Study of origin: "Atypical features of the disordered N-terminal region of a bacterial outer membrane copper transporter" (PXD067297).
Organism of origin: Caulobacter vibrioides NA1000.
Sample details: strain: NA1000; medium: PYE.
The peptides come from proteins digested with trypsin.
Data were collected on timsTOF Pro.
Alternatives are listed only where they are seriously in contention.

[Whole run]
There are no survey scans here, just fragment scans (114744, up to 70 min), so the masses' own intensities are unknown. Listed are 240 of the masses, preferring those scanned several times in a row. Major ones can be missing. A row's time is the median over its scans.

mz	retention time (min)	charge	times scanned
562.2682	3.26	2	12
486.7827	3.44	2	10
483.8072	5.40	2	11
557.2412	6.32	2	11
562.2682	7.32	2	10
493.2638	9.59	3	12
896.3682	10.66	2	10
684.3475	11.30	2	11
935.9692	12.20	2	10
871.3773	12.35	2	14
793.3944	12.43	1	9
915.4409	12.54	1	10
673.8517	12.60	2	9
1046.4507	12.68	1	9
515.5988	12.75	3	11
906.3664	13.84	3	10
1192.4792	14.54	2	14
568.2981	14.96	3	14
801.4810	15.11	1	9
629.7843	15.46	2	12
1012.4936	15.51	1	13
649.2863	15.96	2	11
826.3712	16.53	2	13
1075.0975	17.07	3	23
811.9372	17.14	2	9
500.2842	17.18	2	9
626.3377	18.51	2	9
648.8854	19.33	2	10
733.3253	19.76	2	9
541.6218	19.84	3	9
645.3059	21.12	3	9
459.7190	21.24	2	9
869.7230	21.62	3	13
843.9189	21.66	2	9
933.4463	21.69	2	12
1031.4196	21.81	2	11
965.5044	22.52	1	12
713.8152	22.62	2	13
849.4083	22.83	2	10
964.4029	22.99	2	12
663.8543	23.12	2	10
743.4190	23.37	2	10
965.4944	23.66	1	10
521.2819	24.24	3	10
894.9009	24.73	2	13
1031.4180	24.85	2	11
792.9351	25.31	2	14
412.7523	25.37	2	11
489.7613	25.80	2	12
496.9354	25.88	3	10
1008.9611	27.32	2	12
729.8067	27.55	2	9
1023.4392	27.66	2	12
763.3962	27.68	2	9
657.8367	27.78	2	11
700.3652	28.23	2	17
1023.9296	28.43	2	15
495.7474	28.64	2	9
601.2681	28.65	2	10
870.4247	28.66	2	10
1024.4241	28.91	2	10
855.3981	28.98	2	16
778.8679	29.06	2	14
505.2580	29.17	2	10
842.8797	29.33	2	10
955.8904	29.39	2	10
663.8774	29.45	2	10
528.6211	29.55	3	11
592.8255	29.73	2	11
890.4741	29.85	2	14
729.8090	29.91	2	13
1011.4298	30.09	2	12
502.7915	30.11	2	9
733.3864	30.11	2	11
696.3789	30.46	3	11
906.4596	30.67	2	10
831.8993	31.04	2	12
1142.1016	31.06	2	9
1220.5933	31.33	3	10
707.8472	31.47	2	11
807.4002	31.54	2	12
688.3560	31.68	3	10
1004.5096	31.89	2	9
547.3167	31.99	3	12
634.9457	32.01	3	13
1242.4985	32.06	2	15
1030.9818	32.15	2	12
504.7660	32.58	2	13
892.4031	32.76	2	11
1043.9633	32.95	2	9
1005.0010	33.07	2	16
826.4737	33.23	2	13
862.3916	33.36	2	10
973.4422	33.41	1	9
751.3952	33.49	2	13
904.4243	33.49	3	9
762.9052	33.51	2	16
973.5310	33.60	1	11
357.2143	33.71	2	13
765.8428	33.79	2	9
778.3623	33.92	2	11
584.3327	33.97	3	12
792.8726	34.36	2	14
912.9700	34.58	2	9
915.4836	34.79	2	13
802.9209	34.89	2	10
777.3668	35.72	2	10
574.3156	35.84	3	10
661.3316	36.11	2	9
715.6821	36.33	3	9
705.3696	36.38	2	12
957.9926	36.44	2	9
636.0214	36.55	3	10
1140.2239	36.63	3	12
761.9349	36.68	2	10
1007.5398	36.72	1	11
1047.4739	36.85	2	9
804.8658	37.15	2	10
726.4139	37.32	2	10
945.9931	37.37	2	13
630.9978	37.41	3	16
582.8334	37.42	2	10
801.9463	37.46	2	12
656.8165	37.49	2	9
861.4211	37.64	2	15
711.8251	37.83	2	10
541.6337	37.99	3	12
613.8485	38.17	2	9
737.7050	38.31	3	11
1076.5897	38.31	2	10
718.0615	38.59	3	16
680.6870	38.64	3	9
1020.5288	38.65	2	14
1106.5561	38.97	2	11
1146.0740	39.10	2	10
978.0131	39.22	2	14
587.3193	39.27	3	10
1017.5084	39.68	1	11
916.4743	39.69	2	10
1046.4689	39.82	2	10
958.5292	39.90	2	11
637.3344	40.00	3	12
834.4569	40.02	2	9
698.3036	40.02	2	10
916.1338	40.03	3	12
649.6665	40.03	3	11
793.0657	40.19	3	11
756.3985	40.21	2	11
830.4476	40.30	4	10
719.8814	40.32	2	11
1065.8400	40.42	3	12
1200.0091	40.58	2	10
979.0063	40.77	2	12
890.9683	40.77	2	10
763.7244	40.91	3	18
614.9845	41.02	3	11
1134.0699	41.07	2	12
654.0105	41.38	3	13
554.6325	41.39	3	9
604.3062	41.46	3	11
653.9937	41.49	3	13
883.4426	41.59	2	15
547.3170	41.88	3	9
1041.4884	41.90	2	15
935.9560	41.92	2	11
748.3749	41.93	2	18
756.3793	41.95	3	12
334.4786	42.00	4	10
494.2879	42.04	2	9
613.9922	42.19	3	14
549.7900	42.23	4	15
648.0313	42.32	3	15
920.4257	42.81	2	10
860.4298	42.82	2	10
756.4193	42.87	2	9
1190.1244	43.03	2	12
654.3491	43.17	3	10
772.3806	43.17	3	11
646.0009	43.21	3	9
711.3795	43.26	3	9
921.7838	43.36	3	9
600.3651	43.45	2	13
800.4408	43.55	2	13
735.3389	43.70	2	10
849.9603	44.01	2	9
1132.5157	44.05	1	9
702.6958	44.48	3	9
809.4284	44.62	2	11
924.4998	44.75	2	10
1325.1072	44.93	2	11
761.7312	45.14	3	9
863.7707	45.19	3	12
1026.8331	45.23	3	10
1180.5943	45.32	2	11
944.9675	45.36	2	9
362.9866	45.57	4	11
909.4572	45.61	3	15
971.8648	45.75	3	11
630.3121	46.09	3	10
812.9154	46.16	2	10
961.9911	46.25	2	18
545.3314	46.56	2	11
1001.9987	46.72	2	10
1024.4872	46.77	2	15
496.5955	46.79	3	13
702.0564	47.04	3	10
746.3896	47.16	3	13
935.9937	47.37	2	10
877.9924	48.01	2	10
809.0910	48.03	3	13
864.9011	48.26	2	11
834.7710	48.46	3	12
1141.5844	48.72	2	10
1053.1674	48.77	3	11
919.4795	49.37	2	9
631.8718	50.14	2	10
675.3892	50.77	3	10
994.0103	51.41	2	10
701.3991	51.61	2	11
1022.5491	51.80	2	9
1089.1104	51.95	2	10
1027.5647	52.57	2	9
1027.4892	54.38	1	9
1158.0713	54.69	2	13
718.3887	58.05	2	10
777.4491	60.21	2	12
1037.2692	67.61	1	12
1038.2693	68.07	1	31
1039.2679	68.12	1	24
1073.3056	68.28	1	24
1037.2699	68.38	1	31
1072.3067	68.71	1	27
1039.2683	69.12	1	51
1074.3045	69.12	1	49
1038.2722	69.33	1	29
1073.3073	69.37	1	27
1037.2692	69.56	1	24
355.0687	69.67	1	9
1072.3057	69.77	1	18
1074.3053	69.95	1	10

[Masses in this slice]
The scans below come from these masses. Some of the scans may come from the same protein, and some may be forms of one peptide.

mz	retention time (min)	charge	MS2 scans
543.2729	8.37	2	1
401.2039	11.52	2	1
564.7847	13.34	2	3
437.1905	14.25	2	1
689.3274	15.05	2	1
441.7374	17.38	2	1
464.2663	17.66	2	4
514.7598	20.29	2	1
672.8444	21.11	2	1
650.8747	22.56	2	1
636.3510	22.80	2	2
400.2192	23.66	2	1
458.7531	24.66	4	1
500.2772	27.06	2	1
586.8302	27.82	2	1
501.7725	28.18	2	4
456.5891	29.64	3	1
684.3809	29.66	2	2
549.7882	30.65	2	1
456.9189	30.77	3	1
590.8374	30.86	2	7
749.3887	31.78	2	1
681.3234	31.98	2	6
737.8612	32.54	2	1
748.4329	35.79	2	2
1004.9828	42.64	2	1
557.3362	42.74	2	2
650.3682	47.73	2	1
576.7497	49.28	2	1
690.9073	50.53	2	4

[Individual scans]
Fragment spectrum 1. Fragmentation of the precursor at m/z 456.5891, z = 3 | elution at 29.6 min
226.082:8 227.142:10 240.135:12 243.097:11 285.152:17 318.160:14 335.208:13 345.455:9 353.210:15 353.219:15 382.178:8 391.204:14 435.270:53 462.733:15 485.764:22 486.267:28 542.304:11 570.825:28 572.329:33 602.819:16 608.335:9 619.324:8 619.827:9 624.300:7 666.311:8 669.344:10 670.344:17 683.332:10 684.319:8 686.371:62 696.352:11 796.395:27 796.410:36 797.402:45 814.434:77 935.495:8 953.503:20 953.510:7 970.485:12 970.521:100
Peak labels:
b3	285.152
y3	435.270
y8 2+	485.764
y9 2+	542.304
y4	572.329
y11-NH3 2+	619.324
y11-NH3 2+ isotope	619.827
y5-NH3	669.344
y5	686.371
y6-NH3	797.402
y6	814.434
y8-NH3	953.503
y8	970.521
Hits:
- LNGIGVQNHFIR (0.99)
Source protein: Phosphoribosylaminoimidazole-succinocarboxamide synthase 1 (purC1, Q9A5F9)

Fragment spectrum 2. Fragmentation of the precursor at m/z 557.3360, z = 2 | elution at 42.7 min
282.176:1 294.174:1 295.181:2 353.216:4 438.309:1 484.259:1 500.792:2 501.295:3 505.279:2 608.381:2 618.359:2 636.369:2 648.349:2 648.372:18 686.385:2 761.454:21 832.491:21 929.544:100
Peak labels:
b4	353.216
y10 2+	500.792
y6	648.372
y7	761.454
y8	832.491
y9	929.544
Hits:
- LAPALGPSLFK (0.99)
Source protein: Patatin family phospholipase domain protein (CCNA_03602, A0A0H3CCM4)

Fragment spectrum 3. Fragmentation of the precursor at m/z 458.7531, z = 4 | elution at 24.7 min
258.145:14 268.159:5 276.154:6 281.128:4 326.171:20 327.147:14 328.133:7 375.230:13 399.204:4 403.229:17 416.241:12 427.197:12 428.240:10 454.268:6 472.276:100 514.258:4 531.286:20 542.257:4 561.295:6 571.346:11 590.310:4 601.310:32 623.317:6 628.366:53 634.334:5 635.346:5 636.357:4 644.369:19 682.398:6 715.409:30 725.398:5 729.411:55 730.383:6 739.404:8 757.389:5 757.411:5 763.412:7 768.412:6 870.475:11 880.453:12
Peak labels: none
Hits: no reliable match

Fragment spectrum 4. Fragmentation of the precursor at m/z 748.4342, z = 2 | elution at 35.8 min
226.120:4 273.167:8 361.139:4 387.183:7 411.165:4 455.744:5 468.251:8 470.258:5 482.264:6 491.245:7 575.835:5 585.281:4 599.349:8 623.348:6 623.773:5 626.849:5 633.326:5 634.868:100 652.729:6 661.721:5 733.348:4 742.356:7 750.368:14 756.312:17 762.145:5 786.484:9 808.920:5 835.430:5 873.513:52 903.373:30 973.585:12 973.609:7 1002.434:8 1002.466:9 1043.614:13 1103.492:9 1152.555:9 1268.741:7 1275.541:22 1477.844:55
Peak labels:
b6	623.348
y13 2+	634.868
y8	786.484
y9	873.513
y11	1043.614
y13	1268.741
Hits:
- QVPQAVSAGTGLIVR (0.90)
Source protein: Patatin family phospholipase domain protein (CCNA_03602, A0A0H3CCM4)

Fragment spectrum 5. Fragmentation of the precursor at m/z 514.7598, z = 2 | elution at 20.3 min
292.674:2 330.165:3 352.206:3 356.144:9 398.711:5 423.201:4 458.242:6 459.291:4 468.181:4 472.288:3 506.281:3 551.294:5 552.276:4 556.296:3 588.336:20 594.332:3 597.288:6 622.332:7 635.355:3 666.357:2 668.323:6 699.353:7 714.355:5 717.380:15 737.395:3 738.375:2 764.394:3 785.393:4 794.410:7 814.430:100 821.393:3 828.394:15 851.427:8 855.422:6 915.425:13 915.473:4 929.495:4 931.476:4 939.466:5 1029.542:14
Peak labels:
b3	330.165
y3	423.201
y4-CH4SO	472.288
y5-CH4SO	635.355
y5	699.353
y6-CH4SO	764.394
y6	828.394
y7-CH4SO	851.427
y7	915.425
Hits:
- ISEYIM[Oxidation]TR (0.90)
Source protein: Phosphoribosylaminoimidazole-succinocarboxamide synthase 1 (purC1, Q9A5F9)
Probably mixed in: LTPEEIQAK [z=2] - y4 459.291, y5 588.336, y6 717.380, y7 814.430, y8 915.473

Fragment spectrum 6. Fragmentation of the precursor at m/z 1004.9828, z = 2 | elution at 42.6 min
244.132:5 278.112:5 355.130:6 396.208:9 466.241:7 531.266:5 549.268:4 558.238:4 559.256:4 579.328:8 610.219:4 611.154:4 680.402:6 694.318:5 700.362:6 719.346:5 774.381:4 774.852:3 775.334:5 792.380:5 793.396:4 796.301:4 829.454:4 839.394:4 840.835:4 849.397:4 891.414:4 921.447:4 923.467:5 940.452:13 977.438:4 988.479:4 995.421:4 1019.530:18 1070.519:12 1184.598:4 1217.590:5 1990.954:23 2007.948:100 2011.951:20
Peak labels:
b5-H2O	531.266
b5	549.268
y6	700.362
b8-H2O	774.381
b8	792.380
y16-NH3 2+	839.394
y17 2+	891.414
b9-H2O	921.447
y10	1070.519
y11	1217.590
Hits:
- QVSSFAATFPTDGPLEADR (0.90)
Source protein: Probable peptidoglycan D,D-transpeptidase FtsI (ftsI, B8H0A0)

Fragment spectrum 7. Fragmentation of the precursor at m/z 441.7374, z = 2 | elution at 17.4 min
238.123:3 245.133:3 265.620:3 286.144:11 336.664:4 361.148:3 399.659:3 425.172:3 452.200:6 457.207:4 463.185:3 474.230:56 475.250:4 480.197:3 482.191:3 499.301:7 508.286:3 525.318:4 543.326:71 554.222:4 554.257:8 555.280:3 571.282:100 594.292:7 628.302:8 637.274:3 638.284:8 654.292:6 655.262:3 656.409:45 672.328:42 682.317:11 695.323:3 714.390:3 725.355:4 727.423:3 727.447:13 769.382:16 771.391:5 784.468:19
Peak labels:
y5 2+	286.144
y6 2+	336.664
y4-NH3	457.207
y4	474.230
y5-NH3	554.257
y5	571.282
y6	672.328
y7	769.382
Hits:
- LPTPPSDR (0.98)
Source protein: Patatin family phospholipase domain protein (CCNA_03602, A0A0H3CCM4)

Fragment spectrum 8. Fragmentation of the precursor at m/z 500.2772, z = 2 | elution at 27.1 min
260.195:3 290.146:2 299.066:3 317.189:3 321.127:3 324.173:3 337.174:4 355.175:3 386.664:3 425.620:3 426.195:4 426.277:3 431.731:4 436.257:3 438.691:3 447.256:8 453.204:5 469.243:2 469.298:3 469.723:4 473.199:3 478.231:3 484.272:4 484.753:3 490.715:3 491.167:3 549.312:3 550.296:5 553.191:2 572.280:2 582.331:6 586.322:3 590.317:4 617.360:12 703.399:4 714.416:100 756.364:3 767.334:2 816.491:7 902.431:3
Peak labels:
y5	447.256
y7	617.360
y8	714.416
Hits:
- ADVPGLSVGGK (0.90)
Source protein: Probable peptidoglycan D,D-transpeptidase FtsI (ftsI, B8H0A0)

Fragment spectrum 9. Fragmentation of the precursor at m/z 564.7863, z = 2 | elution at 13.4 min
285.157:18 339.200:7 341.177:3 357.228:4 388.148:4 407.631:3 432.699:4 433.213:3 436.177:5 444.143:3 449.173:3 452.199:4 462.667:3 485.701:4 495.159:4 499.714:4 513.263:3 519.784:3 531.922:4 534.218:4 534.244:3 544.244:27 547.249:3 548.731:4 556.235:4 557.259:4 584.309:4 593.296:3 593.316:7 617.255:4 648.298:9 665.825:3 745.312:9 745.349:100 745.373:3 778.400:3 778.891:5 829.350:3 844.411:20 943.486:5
Peak labels:
b3	285.157
y8	648.298
y9	745.349
y10	844.411
y11	943.486
Hits:
- ANVVPGEGGSGGK (0.90)
Source protein: Probable peptidoglycan D,D-transpeptidase FtsI (ftsI, B8H0A0)

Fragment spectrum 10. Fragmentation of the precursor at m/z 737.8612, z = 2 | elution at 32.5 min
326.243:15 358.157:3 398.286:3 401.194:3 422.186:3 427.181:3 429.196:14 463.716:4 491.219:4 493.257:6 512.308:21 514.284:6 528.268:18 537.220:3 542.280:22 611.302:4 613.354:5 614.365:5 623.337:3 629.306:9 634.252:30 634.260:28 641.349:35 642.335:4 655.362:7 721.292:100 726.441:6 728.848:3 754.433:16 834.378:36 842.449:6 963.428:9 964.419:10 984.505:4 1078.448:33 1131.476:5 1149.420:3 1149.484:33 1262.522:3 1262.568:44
Peak labels:
b3	326.243
y3	422.186
internal LADE	429.196
b5	512.308
a6	613.354
b6-H2O	623.337
y5	634.260
b6	641.349
y6	721.292
a7	726.441
b7	754.433
y7	834.378
y8	963.428
y9	1078.448
y10-H2O	1131.476
y10	1149.484
y11	1262.568
Hits:
- VILADEISPDSC[Carbamidomethyl]R (0.99)
Source protein: Phosphoribosylaminoimidazole-succinocarboxamide synthase 1 (purC1, Q9A5F9)

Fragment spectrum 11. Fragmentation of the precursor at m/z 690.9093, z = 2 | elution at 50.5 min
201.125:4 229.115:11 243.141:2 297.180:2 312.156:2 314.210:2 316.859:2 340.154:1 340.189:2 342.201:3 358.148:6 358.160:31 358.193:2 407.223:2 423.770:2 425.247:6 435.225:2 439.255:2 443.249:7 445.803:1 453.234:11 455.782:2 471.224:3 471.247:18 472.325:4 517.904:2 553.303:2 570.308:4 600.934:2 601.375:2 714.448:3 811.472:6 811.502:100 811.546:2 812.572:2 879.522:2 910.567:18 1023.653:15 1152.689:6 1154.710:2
Peak labels:
a2	201.125
b2	229.115
b3-H2O	340.154
internal VEI	342.201
b3	358.160
internal EIVP	439.255
a4	443.249
b4-H2O	453.234
y8 2+	455.782
b4	471.247
y4	472.325
b5	570.308
y5	601.375
y6	714.448
y7	811.502
y8	910.567
y9	1023.653
y10	1152.689
Hits:
- EVEIVPLEVVVR (0.99)
Source protein: Phosphoribosylaminoimidazole-succinocarboxamide synthase 1 (purC1, Q9A5F9)

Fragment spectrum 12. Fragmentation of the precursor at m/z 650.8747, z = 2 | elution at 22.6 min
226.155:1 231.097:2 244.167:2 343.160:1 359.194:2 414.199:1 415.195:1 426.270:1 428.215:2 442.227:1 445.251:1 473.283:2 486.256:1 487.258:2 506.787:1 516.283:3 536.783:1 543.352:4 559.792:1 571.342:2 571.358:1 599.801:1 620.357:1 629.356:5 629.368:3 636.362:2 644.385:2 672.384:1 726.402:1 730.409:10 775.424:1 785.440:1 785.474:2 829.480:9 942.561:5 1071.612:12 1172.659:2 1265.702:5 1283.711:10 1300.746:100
Peak labels:
y2-H2O	226.155
y2	244.167
b3	359.194
y4-NH3	428.215
y5	516.283
a5	543.352
b5	571.342
y6	629.356
b6	672.384
y7	730.409
b7	785.474
y8	829.480
y9	942.561
y10	1071.612
y11	1172.659
parent	1300.746
Hits:
- KTELVTIANSPK (0.99)
Source protein: Probable peptidoglycan D,D-transpeptidase FtsI (ftsI, B8H0A0)

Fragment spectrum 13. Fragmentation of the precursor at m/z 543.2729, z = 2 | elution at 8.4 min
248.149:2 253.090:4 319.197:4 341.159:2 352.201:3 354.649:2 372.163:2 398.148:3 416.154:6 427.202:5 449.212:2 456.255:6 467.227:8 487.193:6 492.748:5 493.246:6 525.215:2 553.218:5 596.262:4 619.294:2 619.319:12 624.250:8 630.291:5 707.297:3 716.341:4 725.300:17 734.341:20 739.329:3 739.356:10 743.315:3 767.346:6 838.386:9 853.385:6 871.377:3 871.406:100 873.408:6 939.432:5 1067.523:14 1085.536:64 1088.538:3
Peak labels:
y3	319.197
b3	352.201
internal YHA	372.163
internal HDY	416.154
y7-H2O 2+	427.202
b4-H2O	449.212
y4	456.255
b4	467.227
internal DYHA	487.193
y8 2+	492.748
internal HDYH	553.218
y5	619.319
b5	630.291
y6-H2O	716.341
y6	734.341
a6	739.356
b6	767.346
b7	838.386
y7-H2O	853.385
y7	871.406
b8	939.432
parent	1085.536
Hits:
- TIHDYHATK (0.99)
Source protein: Probable peptidoglycan D,D-transpeptidase FtsI (ftsI, B8H0A0)

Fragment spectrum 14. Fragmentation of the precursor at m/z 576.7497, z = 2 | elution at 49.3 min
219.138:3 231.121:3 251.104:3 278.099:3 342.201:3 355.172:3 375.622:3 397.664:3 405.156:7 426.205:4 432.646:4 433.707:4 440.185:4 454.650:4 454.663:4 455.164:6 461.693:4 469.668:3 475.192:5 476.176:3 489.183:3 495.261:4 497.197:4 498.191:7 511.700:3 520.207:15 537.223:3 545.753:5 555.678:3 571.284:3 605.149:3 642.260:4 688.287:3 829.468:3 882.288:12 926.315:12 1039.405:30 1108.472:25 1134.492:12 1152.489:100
Peak labels: none
Hits: unassigned

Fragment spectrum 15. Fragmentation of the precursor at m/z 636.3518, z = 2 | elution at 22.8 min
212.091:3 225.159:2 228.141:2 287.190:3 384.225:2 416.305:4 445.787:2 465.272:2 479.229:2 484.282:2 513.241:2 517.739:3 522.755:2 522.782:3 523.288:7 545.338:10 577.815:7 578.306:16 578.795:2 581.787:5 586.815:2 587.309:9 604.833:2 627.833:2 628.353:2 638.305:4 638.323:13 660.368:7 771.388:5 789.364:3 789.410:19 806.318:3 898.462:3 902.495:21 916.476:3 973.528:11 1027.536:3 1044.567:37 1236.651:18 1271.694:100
Peak labels:
internal QAAL	384.225
y9 2+	522.782
y4	545.338
y10-H2O 2+	577.815
y10-NH3 2+	578.306
y10 2+	586.815
parent-NH3 2+	627.833
y5	660.368
y6	789.410
y7	902.495
y8	973.528
y9-NH3	1027.536
y9	1044.567
parent	1271.694
Hits:
- VQAALEDELRK (0.99)
Source protein: Probable peptidoglycan D,D-transpeptidase FtsI (ftsI, B8H0A0)

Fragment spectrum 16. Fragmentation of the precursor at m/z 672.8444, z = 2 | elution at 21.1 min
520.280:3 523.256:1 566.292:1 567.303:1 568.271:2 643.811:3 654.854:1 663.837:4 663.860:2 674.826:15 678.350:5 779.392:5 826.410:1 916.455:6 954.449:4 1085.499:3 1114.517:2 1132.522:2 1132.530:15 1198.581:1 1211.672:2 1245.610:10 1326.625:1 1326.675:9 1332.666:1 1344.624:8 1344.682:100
Peak labels:
y4	520.280
y9 2+	523.256
b5	566.292
parent-H2O 2+	663.837
y6	678.350
y7	779.392
y8	916.455
b9	954.449
b10	1085.499
y10-H2O	1114.517
y10	1132.530
b11	1198.581
y11	1245.610
parent	1344.682
Hits:
- VLSEHTSAEMLK (0.99)
Source protein: Probable peptidoglycan D,D-transpeptidase FtsI (ftsI, B8H0A0)

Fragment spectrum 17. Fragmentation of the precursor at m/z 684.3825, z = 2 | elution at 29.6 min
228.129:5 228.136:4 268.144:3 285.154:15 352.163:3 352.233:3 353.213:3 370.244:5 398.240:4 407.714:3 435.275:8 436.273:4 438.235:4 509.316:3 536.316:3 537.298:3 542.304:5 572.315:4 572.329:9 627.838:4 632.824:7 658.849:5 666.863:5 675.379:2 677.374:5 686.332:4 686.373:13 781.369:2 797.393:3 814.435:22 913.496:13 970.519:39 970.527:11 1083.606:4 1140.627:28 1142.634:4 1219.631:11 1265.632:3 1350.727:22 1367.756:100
Same neutral mass as scan 1, in a different charge state and at about the same time. Recurring here: that scan's b3, y3, y4, y5, y6, y8 and y9 2+.
Peak labels:
b2	228.136
b3	285.154
a4	370.244
b4	398.240
y6 2+	407.714
y3	435.275
b5-NH3	438.235
b6-H2O	536.316
b6-NH3	537.298
y9 2+	542.304
y4	572.329
y11 2+	627.838
parent-H2O 2+	675.379
y5	686.373
y6-NH3	797.393
y6	814.435
y7	913.496
y8	970.519
y9	1083.606
y10	1140.627
parent	1367.756
Hits:
- LNGIGVQNHFIR (0.99)
Source protein: Phosphoribosylaminoimidazole-succinocarboxamide synthase 1 (purC1, Q9A5F9)

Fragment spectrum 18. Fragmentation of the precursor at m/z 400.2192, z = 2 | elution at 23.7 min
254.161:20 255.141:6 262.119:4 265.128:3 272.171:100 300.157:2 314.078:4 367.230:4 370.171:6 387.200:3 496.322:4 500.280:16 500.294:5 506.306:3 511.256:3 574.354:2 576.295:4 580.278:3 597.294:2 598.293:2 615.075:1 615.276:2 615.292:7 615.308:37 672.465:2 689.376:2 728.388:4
Peak labels:
b3	300.157
y4	500.280
y5-H2O	597.294
y5-NH3	598.293
y5	615.308
y6	728.388
Hits:
- ALDDPIR (0.80)
- ALDDIPR (0.10)
Two adjacent residues could be the other way round.
Source protein: Probable peptidoglycan D,D-transpeptidase FtsI (ftsI, B8H0A0), if the peptide is right

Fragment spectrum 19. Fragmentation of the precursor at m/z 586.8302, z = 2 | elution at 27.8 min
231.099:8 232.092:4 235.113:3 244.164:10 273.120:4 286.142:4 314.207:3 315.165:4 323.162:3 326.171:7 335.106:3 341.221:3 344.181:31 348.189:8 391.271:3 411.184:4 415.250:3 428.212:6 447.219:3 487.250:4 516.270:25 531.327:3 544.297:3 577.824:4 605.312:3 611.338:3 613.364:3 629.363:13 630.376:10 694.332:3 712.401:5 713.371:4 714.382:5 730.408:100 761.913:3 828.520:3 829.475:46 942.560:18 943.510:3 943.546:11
Against scan 12, this peptide measures about 128.09 Da lighter. Shared peaks include that scan's y2, y5, y6, y7, y8 and y9. Moved by the same mass: that scan's b3 to 231.099 (b2 here), b6 to 544.297 (b5 here).
Peak labels:
b2	231.099
y2	244.164
internal ANS	273.120
internal LVT	314.207
b3-H2O	326.171
b3	344.181
y4-NH3	428.212
y5	516.270
b5	544.297
parent-H2O 2+	577.824
y6	629.363
y7-H2O	712.401
y7-NH3	713.371
y7	730.408
y8	829.475
y9	942.560
Hits:
- TELVTIANSPK (0.99)
Source protein: Probable peptidoglycan D,D-transpeptidase FtsI (ftsI, B8H0A0)

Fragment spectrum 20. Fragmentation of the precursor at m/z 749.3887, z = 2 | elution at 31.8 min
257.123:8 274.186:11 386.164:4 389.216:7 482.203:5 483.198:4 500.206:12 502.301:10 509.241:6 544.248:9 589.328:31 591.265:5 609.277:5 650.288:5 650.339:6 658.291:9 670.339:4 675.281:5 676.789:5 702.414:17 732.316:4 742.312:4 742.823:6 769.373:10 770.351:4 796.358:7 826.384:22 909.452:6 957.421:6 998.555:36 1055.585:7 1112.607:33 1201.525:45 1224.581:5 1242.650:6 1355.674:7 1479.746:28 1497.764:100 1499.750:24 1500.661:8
Peak labels:
b4	257.123
y2	274.186
b5	386.164
y3	389.216
b7-H2O	482.203
b7	500.206
y4	502.301
y5	589.328
b9-H2O	650.288
y6	702.414
b10	796.358
b11	909.452
y9	998.555
y10	1055.585
y11	1112.607
b14	1224.581
y14	1355.674
parent	1497.764
Hits:
- AAGGEGGPAQLSIDVR (0.99)
Source protein: Probable peptidoglycan D,D-transpeptidase FtsI (ftsI, B8H0A0)

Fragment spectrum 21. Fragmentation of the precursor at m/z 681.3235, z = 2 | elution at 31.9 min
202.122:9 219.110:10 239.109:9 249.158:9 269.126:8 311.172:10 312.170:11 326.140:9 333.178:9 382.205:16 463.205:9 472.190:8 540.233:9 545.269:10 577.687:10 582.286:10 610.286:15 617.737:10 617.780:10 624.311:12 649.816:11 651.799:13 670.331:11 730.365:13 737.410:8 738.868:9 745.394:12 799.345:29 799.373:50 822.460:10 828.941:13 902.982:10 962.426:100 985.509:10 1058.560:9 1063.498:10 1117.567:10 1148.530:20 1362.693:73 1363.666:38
Peak labels:
b5-H2O	382.205
b6-H2O	545.269
y11 2+	610.286
y6	670.331
y7	799.373
y8	962.426
y10	1148.530
Hits:
- AAASVYEMGSTFK (0.90)
Source protein: Probable peptidoglycan D,D-transpeptidase FtsI (ftsI, B8H0A0)

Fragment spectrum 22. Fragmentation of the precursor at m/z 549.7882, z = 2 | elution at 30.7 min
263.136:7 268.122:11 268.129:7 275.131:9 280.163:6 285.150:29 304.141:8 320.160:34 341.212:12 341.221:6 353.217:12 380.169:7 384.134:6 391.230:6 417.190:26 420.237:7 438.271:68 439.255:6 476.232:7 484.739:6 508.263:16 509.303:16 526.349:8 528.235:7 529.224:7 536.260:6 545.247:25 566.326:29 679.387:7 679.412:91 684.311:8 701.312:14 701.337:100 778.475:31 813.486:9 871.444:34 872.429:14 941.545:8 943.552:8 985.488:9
Compared with scan 1, this peptide measures about 269.18 Da lighter. Shifted by that mass: scan 1's y5 to 417.190 (y3 here), y6 to 545.247 (y4 here), y8 to 701.337 (y6 here).
Peak labels:
b3-NH3	268.129
internal QNH	380.169
y3	417.190
y9-NH3 2+	484.739
y4	545.247
y6-NH3	684.311
y6	701.337
y8	871.444
y9	985.488
Hits:
- LNGIGVQNHF (0.99)
Source protein: Phosphoribosylaminoimidazole-succinocarboxamide synthase 1 (purC1, Q9A5F9)

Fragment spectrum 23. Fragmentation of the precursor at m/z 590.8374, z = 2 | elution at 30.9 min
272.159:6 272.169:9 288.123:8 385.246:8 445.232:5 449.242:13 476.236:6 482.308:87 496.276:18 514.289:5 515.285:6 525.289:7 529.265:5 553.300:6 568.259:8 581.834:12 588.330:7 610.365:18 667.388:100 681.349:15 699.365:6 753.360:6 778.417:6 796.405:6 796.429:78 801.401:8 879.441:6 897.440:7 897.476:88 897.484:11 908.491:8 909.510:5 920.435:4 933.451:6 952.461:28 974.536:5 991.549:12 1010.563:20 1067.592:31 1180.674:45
Peak labels:
internal GLT	272.159
y2	272.169
b4	385.246
y8 2+	449.242
y4	482.308
b5-H2O	496.276
b5	514.289
y10-H2O 2+	525.289
b6-H2O	553.300
parent-H2O 2+	581.834
y5	610.365
y6	667.388
b7-H2O	681.349
b7	699.365
b8-H2O	778.417
b8	796.429
y8	897.476
b9	909.510
y9	1010.563
y10	1067.592
parent	1180.674
Hits:
- LGLTEGQPLPR (0.99)
Source protein: Phosphoribosylaminoimidazole-succinocarboxamide synthase 1 (purC1, Q9A5F9)

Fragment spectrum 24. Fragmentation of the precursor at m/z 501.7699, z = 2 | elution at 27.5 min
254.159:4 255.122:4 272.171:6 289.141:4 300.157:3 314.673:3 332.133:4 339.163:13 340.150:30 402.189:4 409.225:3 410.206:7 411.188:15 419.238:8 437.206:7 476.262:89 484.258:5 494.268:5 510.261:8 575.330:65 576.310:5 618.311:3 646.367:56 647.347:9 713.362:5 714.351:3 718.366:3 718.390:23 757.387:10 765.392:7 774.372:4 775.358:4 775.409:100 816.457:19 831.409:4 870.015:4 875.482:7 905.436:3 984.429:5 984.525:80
Peak labels:
y2-H2O	254.159
y2	272.171
internal VEA	300.157
b3-H2O	339.163
b3-NH3	340.150
b4-H2O	410.206
b4-NH3	411.188
y3	419.238
y4	476.262
y5	575.330
y6	646.367
b7-H2O	713.362
b7-NH3	714.351
y7	775.409
Hits:
- QVEAVGFPR (0.99)
Source protein: Patatin family phospholipase domain protein (CCNA_03602, A0A0H3CCM4)

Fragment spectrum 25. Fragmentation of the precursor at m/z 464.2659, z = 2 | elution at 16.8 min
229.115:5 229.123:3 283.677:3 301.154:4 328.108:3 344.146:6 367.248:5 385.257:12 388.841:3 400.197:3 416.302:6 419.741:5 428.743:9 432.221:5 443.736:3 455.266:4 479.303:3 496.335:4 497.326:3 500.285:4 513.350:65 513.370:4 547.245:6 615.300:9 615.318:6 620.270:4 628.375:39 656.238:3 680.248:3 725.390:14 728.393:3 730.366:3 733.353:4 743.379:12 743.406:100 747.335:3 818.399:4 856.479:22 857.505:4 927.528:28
Peak labels:
internal LD	229.115
internal LDD	344.146
y3	416.302
y7-H2O 2+	419.741
y7 2+	428.743
parent-H2O 2+	455.266
y4	513.350
y5	628.375
y6-H2O	725.390
y6	743.406
y7	856.479
parent	927.528
Hits:
- ALDDPIRK (0.99)
Source protein: Probable peptidoglycan D,D-transpeptidase FtsI (ftsI, B8H0A0)

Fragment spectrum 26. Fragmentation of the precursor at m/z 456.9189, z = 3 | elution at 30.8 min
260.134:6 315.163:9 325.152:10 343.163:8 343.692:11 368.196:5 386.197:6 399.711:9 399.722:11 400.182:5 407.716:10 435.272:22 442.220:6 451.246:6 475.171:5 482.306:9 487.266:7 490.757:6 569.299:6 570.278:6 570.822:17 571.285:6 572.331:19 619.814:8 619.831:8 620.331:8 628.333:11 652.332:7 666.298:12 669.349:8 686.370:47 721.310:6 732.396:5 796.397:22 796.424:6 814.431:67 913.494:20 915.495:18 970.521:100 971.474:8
Compared with scan 17, this peptide measures about 0.98 Da heavier. Recurring here: that scan's y3, y4, y5, y6, y6 2+, y7 and y8. Shifted by that mass, divided by the ion's charge: that scan's y11 2+ to 628.333.
Peak labels:
internal N[Deamidated]GIG	343.163
y5 2+	343.692
y6 2+	407.716
y3	435.272
parent-NH3 3+	451.246
y10 2+	570.822
y4	572.331
y11-NH3 2+	619.814
y11 2+	628.333
y5-NH3	669.349
y5	686.370
y6	814.431
y7	913.494
y8	970.521
Hits:
- LN[Deamidated]GIGVQNHFIR (0.99)
Source protein: Phosphoribosylaminoimidazole-succinocarboxamide synthase 1 (purC1, Q9A5F9)

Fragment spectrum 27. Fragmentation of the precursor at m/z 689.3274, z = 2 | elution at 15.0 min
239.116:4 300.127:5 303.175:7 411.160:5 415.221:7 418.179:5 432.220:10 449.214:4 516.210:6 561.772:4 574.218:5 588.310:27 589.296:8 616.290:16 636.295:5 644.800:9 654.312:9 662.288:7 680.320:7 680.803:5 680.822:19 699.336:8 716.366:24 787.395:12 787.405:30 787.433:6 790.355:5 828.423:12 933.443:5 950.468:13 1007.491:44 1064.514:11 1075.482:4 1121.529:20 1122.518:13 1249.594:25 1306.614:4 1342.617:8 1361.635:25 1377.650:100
Peak labels:
b3-H2O	239.116
y3	303.175
b6-NH3	411.160
y4	432.220
y6	588.310
y13-H2O 2+	616.290
y14-H2O 2+	644.800
b8	662.288
parent-H2O 2+	680.320
parent-NH3 2+	680.822
y7-NH3	699.336
y7	716.366
y8	787.405
b9	790.355
y9-NH3	933.443
y9	950.468
y10	1007.491
y11	1064.514
b12	1075.482
y12	1121.529
y13	1249.594
y14	1306.614
parent	1377.650
Hits:
- AGQGGGYAQGVEGAR (0.99)
Source protein: Probable peptidoglycan D,D-transpeptidase FtsI (ftsI, B8H0A0)

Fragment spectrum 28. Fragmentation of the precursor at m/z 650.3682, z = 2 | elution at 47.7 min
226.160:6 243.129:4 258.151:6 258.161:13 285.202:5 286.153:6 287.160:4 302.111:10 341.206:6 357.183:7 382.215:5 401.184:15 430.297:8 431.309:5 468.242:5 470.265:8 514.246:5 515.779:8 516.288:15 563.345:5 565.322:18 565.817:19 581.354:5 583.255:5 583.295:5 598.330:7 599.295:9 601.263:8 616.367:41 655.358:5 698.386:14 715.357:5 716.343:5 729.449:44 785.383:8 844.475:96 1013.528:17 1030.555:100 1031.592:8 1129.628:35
Peak labels:
internal VW-CO	258.161
internal VW	286.153
internal WD	302.111
internal VWD	401.184
y4	430.297
y9 2+	515.779
y10 2+	565.322
y6	616.367
y7	729.449
y8	844.475
y9-NH3	1013.528
y9	1030.555
y10	1129.628
Hits:
- AVVWDLGEIAVK (0.99)
Source protein: Patatin family phospholipase domain protein (CCNA_03602, A0A0H3CCM4)

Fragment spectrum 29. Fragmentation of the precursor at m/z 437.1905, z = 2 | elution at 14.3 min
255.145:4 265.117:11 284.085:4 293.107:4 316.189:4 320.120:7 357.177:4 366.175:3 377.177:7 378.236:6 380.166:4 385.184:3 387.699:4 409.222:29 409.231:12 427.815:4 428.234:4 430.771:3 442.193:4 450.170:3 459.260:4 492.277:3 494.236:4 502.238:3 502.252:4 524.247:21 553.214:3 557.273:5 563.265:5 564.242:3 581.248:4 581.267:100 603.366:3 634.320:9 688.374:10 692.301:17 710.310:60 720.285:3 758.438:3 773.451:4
Peak labels:
a2	265.117
b2	293.107
y3	409.222
y4	524.247
y5-H2O	563.265
y5-NH3	564.242
y5	581.267
y6-H2O	692.301
y6	710.310
Hits:
- YEGDFSR (0.98)
Source protein: Phosphoribosylaminoimidazole-succinocarboxamide synthase 1 (purC1, Q9A5F9)

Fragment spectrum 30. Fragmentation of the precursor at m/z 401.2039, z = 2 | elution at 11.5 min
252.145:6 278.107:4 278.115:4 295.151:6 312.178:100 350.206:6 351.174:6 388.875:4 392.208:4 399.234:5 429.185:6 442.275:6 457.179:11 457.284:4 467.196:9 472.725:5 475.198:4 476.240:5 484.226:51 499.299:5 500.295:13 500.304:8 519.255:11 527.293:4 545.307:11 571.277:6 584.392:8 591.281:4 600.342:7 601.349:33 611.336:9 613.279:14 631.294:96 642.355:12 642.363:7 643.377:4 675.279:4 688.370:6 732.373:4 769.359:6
Peak labels:
y2-NH3	295.151
y2	312.178
y4-NH3	467.196
y4	484.226
y5-H2O	613.279
y5	631.294
Hits:
- AVFGDHR (0.95)
Source protein: Probable peptidoglycan D,D-transpeptidase FtsI (ftsI, B8H0A0)

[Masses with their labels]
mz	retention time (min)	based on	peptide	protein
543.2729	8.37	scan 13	TIHDYHATK	ftsI
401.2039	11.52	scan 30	AVFGDHR	ftsI
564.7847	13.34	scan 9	ANVVPGEGGSGGK	ftsI
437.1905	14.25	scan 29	YEGDFSR	purC1
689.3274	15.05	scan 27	AGQGGGYAQGVEGAR	ftsI
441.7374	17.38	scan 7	LPTPPSDR	Patatin family phospholipase domain protein (A0A0H3CCM4)
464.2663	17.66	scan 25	ALDDPIRK	ftsI
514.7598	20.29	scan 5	ISEYIM[Oxidation]TR	purC1
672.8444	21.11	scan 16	VLSEHTSAEMLK	ftsI
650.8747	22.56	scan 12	KTELVTIANSPK	ftsI
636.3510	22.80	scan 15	VQAALEDELRK	ftsI
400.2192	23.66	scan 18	ALDDPIR (uncertain)	ftsI, if the peptide is right
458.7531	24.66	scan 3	unknown	-
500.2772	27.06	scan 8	ADVPGLSVGGK	ftsI
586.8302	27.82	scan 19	TELVTIANSPK	ftsI
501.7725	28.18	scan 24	QVEAVGFPR	Patatin family phospholipase domain protein (A0A0H3CCM4)
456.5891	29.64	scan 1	LNGIGVQNHFIR	purC1
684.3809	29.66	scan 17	LNGIGVQNHFIR	purC1
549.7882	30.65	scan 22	LNGIGVQNHF	purC1
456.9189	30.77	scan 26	LN[Deamidated]GIGVQNHFIR	purC1
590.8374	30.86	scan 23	LGLTEGQPLPR	purC1
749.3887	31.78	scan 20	AAGGEGGPAQLSIDVR	ftsI
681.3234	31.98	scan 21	AAASVYEMGSTFK	ftsI
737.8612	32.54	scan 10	VILADEISPDSC[Carbamidomethyl]R	purC1
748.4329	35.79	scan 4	QVPQAVSAGTGLIVR	Patatin family phospholipase domain protein (A0A0H3CCM4)
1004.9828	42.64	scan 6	QVSSFAATFPTDGPLEADR	ftsI
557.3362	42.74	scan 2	LAPALGPSLFK	Patatin family phospholipase domain protein (A0A0H3CCM4)
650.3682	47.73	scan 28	AVVWDLGEIAVK	Patatin family phospholipase domain protein (A0A0H3CCM4)
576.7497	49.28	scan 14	unknown	-
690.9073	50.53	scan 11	EVEIVPLEVVVR	purC1

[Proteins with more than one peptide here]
- Scans 1, 5, 10, 11, 17, 22, 23, 26 and 29: 7 peptides of Phosphoribosylaminoimidazole-succinocarboxamide synthase 1 (purC1, Q9A5F9). These scans cover residues 54-73, 84-95, 106-116 and 185-204 of its 252 residues.
- Scans 2, 4, 7, 24 and 28: 5 peptides of Patatin family phospholipase domain protein (CCNA_03602, A0A0H3CCM4). These scans cover residues 29-45, 151-161, 203-214 and 395-409 of its 424 residues.
- Scans 6, 8, 9, 12, 13, 15, 16, 19, 20, 21, 25, 27 and 30: 13 peptides of Probable peptidoglycan D,D-transpeptidase FtsI (ftsI, B8H0A0). These scans cover residues 74-88, 140-146, 205-239, 287-299, 330-338, 449-460, 464-487, 506-524 and 570-581 of its 589 residues. Scan 18 may belong here too.